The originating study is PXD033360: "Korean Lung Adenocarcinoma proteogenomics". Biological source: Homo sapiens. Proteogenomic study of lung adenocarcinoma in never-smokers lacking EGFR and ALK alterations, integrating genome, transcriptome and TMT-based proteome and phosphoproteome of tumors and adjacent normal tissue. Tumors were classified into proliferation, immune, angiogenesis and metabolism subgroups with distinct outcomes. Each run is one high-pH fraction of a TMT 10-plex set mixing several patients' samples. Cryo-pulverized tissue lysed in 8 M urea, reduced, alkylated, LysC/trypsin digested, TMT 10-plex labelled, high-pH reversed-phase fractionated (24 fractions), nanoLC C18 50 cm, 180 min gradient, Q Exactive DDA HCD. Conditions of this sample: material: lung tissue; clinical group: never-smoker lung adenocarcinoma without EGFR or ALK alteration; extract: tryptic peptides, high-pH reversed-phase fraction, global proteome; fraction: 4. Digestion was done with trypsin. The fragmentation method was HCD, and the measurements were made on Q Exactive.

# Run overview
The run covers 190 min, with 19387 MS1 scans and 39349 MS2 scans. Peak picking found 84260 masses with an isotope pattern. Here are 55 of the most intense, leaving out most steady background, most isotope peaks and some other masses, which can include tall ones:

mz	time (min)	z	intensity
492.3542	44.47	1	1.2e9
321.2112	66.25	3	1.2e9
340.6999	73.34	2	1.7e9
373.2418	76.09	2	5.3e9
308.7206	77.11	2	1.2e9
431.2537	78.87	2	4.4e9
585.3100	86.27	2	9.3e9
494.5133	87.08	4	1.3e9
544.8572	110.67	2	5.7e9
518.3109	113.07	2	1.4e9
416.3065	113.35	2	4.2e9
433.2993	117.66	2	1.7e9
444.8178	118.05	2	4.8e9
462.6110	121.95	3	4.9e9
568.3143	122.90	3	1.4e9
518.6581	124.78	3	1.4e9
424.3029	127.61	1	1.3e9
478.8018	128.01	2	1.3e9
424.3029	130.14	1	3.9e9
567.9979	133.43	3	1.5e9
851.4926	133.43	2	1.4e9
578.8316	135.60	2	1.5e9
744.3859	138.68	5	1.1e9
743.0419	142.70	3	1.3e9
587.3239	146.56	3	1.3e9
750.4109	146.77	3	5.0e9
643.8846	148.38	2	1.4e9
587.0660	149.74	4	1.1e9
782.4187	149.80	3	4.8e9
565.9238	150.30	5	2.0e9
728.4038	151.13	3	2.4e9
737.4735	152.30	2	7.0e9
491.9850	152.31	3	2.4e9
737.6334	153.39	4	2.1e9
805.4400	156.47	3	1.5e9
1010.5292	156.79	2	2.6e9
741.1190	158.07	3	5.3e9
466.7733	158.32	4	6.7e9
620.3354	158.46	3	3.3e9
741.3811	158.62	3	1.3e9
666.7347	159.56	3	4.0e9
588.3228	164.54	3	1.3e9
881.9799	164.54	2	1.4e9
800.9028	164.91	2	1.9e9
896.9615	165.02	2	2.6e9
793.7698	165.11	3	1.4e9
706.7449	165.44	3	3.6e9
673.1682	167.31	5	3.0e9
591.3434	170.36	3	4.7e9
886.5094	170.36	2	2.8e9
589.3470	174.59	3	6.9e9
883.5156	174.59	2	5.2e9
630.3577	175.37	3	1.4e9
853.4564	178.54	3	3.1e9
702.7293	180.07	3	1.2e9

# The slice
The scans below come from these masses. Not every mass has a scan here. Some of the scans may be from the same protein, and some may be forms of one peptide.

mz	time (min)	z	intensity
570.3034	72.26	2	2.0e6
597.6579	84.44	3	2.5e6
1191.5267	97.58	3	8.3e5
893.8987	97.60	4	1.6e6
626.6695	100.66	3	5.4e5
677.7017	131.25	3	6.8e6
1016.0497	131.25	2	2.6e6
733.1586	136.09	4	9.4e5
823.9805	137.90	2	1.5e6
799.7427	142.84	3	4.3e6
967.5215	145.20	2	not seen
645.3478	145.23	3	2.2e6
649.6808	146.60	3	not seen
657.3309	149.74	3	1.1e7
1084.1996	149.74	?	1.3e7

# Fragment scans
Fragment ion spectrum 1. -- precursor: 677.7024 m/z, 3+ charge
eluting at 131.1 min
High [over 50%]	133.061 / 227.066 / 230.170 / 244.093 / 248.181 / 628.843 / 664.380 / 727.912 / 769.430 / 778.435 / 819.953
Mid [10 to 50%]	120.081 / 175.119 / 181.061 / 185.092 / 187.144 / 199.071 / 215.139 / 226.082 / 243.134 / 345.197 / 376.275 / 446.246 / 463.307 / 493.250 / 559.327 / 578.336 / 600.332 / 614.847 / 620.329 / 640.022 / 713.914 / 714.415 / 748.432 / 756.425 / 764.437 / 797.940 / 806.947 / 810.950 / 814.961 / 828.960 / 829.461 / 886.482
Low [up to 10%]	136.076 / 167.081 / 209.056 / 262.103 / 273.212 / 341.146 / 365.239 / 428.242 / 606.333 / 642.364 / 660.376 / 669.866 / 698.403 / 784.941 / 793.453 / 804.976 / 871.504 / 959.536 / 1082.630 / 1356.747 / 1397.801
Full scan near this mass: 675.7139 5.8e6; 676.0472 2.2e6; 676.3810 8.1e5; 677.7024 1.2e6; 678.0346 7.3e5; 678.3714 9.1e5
Fragment annotation: 133.06 = y1, 262.10 = y2, 345.20 = b1, 446.25 = b2, 559.33 = b3, 660.38 = b4, 600.33 = b9^2, 628.84 = b10^2, 727.91 = b12^2, 778.44 = b13^2, 828.96 = b14^2, 244.09 = y2-18, 642.36 = b4-18, 886.48 = b6-17, 620.33 = b10-17^2, 669.87 = b11-17^2, 769.43 = b13-18^2, 819.95 = b14-18^2, 187.14 = TL-28 internal, 215.14 = TL internal, 243.13 = LE internal, 230.17 = tag ion, 829.46 = b14^2 iso1
First choice: [TMT6plex]-DTLTSRPAQGVVTTLEN
Reliability: high, 99%
Alternatives: none

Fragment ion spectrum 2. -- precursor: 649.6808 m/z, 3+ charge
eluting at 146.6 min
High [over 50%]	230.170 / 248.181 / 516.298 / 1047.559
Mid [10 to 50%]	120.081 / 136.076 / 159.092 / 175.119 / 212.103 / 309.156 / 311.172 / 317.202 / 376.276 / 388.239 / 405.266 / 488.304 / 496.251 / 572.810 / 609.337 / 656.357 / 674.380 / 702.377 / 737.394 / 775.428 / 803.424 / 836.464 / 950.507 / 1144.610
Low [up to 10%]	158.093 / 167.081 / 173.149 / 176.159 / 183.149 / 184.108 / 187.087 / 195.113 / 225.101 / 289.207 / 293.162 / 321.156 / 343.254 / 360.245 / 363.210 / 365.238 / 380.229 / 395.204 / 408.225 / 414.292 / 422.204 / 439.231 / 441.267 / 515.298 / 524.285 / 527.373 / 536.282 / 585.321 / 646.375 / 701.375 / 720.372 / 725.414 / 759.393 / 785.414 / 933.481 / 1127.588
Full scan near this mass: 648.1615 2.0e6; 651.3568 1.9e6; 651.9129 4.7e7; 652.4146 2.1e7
Fragment annotation: 175.12 = y1, 395.20 = y3, 496.25 = y4, 609.34 = y5, 737.39 = y6, 836.46 = y7, 950.51 = y8, 1047.56 = y9, 524.29 = y9^2, 1144.61 = y10, 572.81 = y10^2, 317.20 = b1, 388.24 = b2, 516.30 = b3, 702.38 = b4, 803.42 = b5, 158.09 = y1-17, 321.16 = y2-17, 720.37 = y6-17, 933.48 = y8-17, 1127.59 = y10-17, 785.41 = b5-18, 289.21 = a1, 360.25 = a2, 488.30 = a3, 674.38 = a4, 775.43 = a5, 184.11 = PN-28 internal, 195.11 = PP internal, 212.10 = PN internal, 309.16 = PPN internal, 311.17 = PNV internal, 408.23 = PPNV internal, 439.23 = PNVQ internal, 536.28 = PPNVQ internal, 136.08 = imm Y, 159.09 = imm W, 230.17 = tag ion
First choice: [TMT6plex]-SAQWTPPNVQLTGYR
Reliability: high, 99%
Alternatives: none

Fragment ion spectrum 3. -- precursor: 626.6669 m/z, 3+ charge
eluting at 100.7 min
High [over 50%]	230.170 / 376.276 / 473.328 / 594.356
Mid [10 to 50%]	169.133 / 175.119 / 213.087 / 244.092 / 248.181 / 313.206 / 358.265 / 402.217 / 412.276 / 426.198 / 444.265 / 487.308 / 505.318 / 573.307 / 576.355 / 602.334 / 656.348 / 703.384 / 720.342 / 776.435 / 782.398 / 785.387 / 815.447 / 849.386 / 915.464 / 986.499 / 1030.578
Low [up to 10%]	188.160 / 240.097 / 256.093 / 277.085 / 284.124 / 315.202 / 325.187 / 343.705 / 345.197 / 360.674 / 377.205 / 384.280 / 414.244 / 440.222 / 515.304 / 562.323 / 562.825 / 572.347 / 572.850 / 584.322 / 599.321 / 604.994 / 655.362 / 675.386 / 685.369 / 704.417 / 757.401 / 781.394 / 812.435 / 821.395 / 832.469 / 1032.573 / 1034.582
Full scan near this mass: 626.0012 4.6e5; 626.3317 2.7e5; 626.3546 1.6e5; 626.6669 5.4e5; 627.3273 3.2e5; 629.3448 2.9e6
Fragment annotation: 376.28 = y1, 505.32 = y2, 576.36 = y3, 704.42 = y4, 832.47 = y5, 345.20 = b1, 444.27 = b2, 573.31 = b3, 720.34 = b4, 849.39 = b5, 358.27 = y1-18, 487.31 = y2-18, 343.71 = y4-18^2, 815.45 = y5-17, 656.35 = b4-64, 785.39 = b5-64, 821.40 = a5, 604.99 = p-64^3, 325.19 = PVQ internal, 230.17 = tag ion
First choice: [TMT6plex]-DVEM[Oxidation]EPVQQAEK[TMT6plex] picked at isotope +1
Reliability: fairly high, 90%
Alternatives: none

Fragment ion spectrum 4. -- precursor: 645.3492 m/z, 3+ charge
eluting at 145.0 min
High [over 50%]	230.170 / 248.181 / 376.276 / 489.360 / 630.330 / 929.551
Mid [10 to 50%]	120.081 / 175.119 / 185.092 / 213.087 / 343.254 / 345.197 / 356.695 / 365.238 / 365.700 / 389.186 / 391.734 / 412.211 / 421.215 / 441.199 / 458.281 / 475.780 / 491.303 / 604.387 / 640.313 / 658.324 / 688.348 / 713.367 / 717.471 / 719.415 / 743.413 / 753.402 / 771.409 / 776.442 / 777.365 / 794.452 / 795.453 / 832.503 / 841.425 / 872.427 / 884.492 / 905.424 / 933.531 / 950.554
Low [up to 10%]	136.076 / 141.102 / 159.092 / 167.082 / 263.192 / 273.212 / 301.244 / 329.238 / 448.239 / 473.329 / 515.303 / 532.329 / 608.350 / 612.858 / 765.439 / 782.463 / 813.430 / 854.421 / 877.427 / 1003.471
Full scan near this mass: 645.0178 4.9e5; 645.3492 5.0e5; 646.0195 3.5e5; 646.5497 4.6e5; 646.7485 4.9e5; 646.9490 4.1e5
Fragment annotation: 376.28 = y1, 491.30 = y2, 604.39 = y3, 719.42 = y4, 832.50 = y5, 688.35 = b4, 872.43 = b6, 1003.47 = b7, 854.42 = b6-18, 230.17 = tag ion
First choice: [TMT6plex]-EQSNPSMVLDIDK[TMT6plex]
Reliability: high, 98%
Alternatives: none
Probably mixed in: [TMT6plex]-VEGDM[Oxidation]QVPDLDIK[TMT6plex] (3+), giving 458.28 = b2, 489.36 = y2, 515.30 = b3, 630.33 = b4, 717.47 = y4, 777.37 = b5, 905.42 = b6, 929.55 = y6

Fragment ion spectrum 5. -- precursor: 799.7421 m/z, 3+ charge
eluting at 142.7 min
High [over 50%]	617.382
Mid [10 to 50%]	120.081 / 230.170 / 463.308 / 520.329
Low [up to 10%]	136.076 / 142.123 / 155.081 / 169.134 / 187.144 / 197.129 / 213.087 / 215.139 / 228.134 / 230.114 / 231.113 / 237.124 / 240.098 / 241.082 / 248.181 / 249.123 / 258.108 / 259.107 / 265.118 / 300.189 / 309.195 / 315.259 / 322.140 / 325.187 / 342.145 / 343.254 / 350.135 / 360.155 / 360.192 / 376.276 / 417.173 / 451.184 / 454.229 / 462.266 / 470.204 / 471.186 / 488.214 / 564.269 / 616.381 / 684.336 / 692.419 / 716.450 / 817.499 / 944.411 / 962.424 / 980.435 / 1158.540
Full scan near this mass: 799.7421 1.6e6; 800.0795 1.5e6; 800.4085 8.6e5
Fragment annotation: 376.28 = y1, 463.31 = y2, 520.33 = y3, 617.38 = y4, 309.20 = y4^2, 716.45 = y5, 817.50 = y6, 215.14 = b2, 564.27 = b5, 980.44 = b10, 300.19 = y4-18^2, 197.13 = b2-18, 360.19 = b3-18, 962.42 = b10-18, 1158.54 = b12-18, 187.14 = a2, 155.08 = PG internal, 228.13 = VQ internal, 230.11 = QE-28 internal, 231.11 = FT-18 internal, 237.12 = TY-28 internal, 240.10 = QE-18 internal, 249.12 = FT internal, 258.11 = QE internal, 265.12 = TY internal, 322.14 = TYG internal, 325.19 = PVQ internal, 350.14 = YGE internal, 451.18 = TYGE internal, 454.23 = PVQE internal, 120.08 = imm F, 136.08 = imm Y, 230.17 = tag ion
First choice: ITYGETGGNSPVQEFTVPGSK[TMT6plex]
Reliability: fairly high, 90%
Alternatives: none

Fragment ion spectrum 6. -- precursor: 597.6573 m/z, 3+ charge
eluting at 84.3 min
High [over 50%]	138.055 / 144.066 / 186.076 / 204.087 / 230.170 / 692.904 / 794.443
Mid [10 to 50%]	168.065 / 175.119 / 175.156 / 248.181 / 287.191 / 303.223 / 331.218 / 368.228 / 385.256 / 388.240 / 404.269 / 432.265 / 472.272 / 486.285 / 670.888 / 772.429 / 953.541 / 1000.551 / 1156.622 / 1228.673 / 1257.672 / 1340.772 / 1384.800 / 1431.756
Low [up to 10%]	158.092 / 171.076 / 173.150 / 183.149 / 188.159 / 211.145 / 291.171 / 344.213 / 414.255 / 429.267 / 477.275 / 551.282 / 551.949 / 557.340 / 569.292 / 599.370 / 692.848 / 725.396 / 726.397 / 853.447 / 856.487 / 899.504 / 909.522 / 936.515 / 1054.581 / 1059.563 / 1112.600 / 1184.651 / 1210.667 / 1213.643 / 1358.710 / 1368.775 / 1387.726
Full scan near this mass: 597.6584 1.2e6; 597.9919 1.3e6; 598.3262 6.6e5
Fragment annotation: 175.12 = y1, 385.26 = y3, 557.34 = y5, 856.49 = y8, 953.54 = y9, 477.28 = y9^2, 1054.58 = y10, 331.22 = b1, 432.27 = b2, 899.50 = b7, 1000.55 = b8, 158.09 = y1-17, 368.23 = y3-17, 936.52 = y9-17, 414.26 = b2-18, 303.22 = a1, 404.27 = a2, 138.06 = HexNAc fragment oxonium, 144.07 = HexNAc fragment oxonium, 168.07 = HexNAc-2H2O oxonium, 186.08 = HexNAc-H2O oxonium, 204.09 = HexNAc oxonium, 692.90 = Y0^2, 794.44 = Y1^2, 1384.80 = Y0, 183.15 = PI-28 internal, 211.15 = PI internal, 569.29 = PPTTAT internal, 230.17 = tag ion
First choice: [TMT6plex]-TTPPTTATPIR, carrying O-linked sugar of composition HexNAc2 (+406.159 Da) at an undetermined site
Reliability: fairly high, 90%
Alternatives: none

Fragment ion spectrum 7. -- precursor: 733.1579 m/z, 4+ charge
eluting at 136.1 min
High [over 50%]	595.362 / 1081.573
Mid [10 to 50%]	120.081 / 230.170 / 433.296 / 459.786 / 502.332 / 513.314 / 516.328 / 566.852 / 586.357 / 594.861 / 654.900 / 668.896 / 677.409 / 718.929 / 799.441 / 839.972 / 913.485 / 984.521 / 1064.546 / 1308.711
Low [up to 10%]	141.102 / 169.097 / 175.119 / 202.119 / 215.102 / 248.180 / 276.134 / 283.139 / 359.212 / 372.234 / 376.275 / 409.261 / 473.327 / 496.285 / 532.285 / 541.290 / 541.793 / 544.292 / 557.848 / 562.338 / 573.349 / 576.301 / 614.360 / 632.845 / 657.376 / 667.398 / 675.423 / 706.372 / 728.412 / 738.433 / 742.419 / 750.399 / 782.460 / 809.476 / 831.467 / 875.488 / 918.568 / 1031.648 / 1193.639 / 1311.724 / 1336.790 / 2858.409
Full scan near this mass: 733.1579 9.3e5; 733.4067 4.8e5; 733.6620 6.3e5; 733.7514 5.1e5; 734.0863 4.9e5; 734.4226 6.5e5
Fragment annotation: 175.12 = y1, 513.31 = y4, 614.36 = y5, 742.42 = y6, 799.44 = y7, 913.49 = y8, 984.52 = y9, 1081.57 = y10, 541.29 = y10^2, 409.26 = b3^2, 918.57 = b4, 459.79 = b4^2, 1031.65 = b5, 516.33 = b5^2, 566.85 = b6^2, 595.36 = b7^2, 1336.79 = b8, 668.90 = b8^2, 782.46 = b10^2, 839.97 = b11^2, 875.49 = b12^2, 496.29 = y4-17, 1064.55 = y10-17, 532.29 = y10-18^2, 557.85 = b6-18^2, 586.36 = b7-18^2, 831.47 = b11-17^2, 141.10 = PA-28 internal, 169.10 = PA internal, 215.10 = VD internal, 276.13 = FQ internal, 283.14 = PAN internal, 120.08 = imm F, 230.17 = tag ion, 541.79 = y10^2 iso1
First choice: [TMT6plex]-K[TMT6plex]TETITGFQVDAVPANGQTPIQR
Reliability: high, 99%
Alternatives: none

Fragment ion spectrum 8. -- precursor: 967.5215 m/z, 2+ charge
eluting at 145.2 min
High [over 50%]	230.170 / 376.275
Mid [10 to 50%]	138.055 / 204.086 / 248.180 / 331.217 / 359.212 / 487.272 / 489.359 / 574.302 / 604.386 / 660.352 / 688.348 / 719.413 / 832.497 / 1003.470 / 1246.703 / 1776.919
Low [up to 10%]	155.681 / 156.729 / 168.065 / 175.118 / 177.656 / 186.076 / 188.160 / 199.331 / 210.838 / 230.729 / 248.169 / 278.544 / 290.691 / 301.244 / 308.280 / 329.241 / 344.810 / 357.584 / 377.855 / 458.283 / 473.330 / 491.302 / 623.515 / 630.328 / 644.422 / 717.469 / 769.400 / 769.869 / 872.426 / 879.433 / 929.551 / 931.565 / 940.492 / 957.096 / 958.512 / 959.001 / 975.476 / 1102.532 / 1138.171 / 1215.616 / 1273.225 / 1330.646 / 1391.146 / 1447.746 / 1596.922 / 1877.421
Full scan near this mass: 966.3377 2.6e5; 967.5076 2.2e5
Same neutral mass as scan 4, in a different charge state and at about the same time. The peaks in common include scan 4's b4, b6, b7, y1, y2, y3, y4 and y5.
Fragment annotation: 376.28 = y1, 491.30 = y2, 604.39 = y3, 719.41 = y4, 832.50 = y5, 931.57 = y6, 359.21 = b1, 487.27 = b2, 574.30 = b3, 688.35 = b4, 872.43 = b6, 1003.47 = b7, 1102.53 = b8, 1215.62 = b9, 1330.65 = b10, 331.22 = a1, 660.35 = a4, 975.48 = a7, 958.51 = p-18^2, 959.00 = p-17^2, 230.17 = tag ion
First choice: [TMT6plex]-EQSNPSMVLDIDK[TMT6plex]
Reliability: high, 99%
Alternatives: none

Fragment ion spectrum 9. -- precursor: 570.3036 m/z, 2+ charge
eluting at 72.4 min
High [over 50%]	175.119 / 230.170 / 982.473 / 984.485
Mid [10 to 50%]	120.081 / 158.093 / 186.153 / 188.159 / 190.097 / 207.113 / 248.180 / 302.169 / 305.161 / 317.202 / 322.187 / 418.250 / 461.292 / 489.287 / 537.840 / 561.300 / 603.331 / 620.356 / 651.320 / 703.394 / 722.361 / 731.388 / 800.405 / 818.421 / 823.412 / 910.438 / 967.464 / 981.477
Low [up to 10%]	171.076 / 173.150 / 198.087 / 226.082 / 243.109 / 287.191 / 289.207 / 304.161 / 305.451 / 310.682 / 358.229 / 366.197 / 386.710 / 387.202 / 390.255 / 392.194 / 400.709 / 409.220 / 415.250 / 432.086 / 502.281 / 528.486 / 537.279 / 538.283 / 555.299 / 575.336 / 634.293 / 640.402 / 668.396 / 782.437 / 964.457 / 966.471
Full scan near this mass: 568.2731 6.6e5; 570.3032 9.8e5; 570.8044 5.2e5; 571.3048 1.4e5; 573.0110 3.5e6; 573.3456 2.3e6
Fragment annotation: 175.12 = y1, 322.19 = y2, 409.22 = y3, 537.28 = y4, 651.32 = y5, 722.36 = y6, 823.41 = y7, 317.20 = b1, 418.25 = b2, 489.29 = b3, 603.33 = b4, 731.39 = b5, 818.42 = b6, 158.09 = y1-17, 305.16 = y2-17, 392.19 = y3-17, 634.29 = y5-17, 800.41 = b6-18, 289.21 = a1, 390.26 = a2, 461.29 = a3, 575.34 = a4, 703.39 = a5, 561.30 = p-18^2, 243.11 = NQ internal, 120.08 = imm F, 230.17 = tag ion
First choice: [TMT6plex]-STANQSFR
Reliability: high, 99%
Alternatives: none

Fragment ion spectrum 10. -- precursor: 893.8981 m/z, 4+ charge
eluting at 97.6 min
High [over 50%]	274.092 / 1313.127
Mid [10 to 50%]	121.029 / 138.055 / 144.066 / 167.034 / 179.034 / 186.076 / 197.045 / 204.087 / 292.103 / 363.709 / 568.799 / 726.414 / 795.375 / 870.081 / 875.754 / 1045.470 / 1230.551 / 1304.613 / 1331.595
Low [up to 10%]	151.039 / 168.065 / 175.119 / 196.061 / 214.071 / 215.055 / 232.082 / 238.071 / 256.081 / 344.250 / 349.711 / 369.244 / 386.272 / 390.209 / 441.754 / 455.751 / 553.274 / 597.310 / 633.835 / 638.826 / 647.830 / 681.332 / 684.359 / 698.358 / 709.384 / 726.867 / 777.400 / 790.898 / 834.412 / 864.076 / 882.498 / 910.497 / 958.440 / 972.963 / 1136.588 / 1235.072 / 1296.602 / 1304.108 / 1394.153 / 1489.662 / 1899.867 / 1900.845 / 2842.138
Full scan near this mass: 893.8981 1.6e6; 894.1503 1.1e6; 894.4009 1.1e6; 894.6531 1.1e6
Fragment annotation: 175.12 = y1, 390.21 = y3, 553.27 = y4, 681.33 = y5, 795.38 = y6, 958.44 = y7, 1045.47 = y8, 1230.55 = y10, 1331.60 = y11, 1489.66 = y13, 386.27 = b1, 726.41 = b5, 363.71 = b5^2, 910.50 = b7, 455.75 = b7^2, 1136.59 = b9, 568.80 = b9^2, 597.31 = b10^2, 647.83 = b11^2, 698.36 = b12^2, 726.87 = b13^2, 790.90 = b14^2, 834.41 = b15^2, 972.96 = b17^2, 709.38 = b5-17, 638.83 = b11-18^2, 882.50 = a7, 138.06 = HexNAc fragment oxonium, 144.07 = HexNAc fragment oxonium, 168.07 = HexNAc-2H2O oxonium, 186.08 = HexNAc-H2O oxonium, 204.09 = HexNAc oxonium, 274.09 = NeuAc-H2O oxonium, 292.10 = NeuAc oxonium, 875.75 = Y0^3, 1313.13 = Y0^2
First choice: [TMT6plex]-RPGGEPSPEGTTGQSYNQYSQR + O-linked sugar of composition HexNAc1Hex1NeuAc2 (+947.323 Da) (site open)
Reliability: fairly high, 90%
Alternatives: none

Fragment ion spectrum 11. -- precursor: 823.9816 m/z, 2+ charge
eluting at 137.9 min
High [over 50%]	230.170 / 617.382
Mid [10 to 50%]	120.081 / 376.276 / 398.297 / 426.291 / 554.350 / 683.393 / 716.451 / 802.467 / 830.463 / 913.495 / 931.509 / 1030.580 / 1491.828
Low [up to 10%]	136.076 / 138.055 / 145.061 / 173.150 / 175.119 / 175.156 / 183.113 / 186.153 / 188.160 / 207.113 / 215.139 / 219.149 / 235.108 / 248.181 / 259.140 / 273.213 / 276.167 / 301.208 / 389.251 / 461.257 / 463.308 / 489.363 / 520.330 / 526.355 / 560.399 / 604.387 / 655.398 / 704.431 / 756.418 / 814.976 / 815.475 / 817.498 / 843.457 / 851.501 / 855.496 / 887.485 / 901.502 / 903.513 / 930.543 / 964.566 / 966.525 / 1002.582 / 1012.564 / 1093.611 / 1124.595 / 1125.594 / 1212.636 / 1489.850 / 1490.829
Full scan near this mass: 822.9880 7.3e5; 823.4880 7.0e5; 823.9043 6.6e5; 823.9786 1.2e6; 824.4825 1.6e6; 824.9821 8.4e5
Relative to scan 5, the neutral mass is about 750.26 Da lighter. Recurring here: scan 5's y1, y2, y3, y4, y5 and y6.
Fragment annotation: 376.28 = y1, 463.31 = y2, 520.33 = y3, 617.38 = y4, 716.45 = y5, 817.50 = y6, 964.57 = y7, 1093.61 = y8, 426.29 = b2, 554.35 = b3, 683.39 = b4, 830.46 = b5, 931.51 = b6, 1030.58 = b7, 913.50 = b6-18, 1012.56 = b7-18, 398.30 = a2, 526.36 = a3, 655.40 = a4, 802.47 = a5, 903.51 = a6, 1002.58 = a7, 814.98 = p-18^2, 145.06 = GS internal, 120.08 = imm F, 230.17 = tag ion
First choice: [TMT6plex]-PVQEFTVPGSK[TMT6plex]
Reliability: high, 99%
Alternatives: none

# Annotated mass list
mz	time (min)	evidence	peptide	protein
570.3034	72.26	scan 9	[TMT6plex]-STANQSFR	ROCK1
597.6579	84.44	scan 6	[TMT6plex]-TTPPTTATPIR with O-linked sugar of composition HexNAc2 (+406.159 Da); the site is not settled	FN1
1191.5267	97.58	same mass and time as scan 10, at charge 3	[TMT6plex]-RPGGEPSPEGTTGQSYNQYSQR and O-linked sugar of composition HexNAc1Hex1NeuAc2 (+947.323 Da), position not fixed by the fragments	FN1
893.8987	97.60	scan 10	[TMT6plex]-RPGGEPSPEGTTGQSYNQYSQR with O-linked sugar of composition HexNAc1Hex1NeuAc2 (+947.323 Da) (unlocalised)	FN1
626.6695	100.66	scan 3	[TMT6plex]-DVEM[Oxidation]EPVQQAEK[TMT6plex] picked at isotope +1	ROCK1
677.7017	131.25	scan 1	[TMT6plex]-DTLTSRPAQGVVTTLEN	FN1
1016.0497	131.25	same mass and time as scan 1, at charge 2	[TMT6plex]-DTLTSRPAQGVVTTLEN	FN1
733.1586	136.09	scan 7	[TMT6plex]-K[TMT6plex]TETITGFQVDAVPANGQTPIQR	FN1
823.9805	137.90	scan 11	[TMT6plex]-PVQEFTVPGSK[TMT6plex]	FN1
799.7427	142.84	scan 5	ITYGETGGNSPVQEFTVPGSK[TMT6plex]	FN1
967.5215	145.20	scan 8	[TMT6plex]-EQSNPSMVLDIDK[TMT6plex]	ROCK1
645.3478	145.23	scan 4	[TMT6plex]-EQSNPSMVLDIDK[TMT6plex]	ROCK1
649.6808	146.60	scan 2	[TMT6plex]-SAQWTPPNVQLTGYR	FN1
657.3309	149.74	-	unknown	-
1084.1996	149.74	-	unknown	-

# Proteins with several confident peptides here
- Scans 1, 2, 5, 6, 7, 10 and 11: 7 peptides of Fibronectin (FN1, P02751). These scans cover residues 1571-1591, 1830-1844, 1888-1904, 1928-1950, 2151-2161 and 2426-2447 of its 2477 residues.
- Scans 3, 4, 8 and 9: 3 peptides of Rho-associated protein kinase 1 (ROCK1, Q13464). These scans cover residues 1160-1172, 1209-1220 and 1336-1343 of its 1354 residues.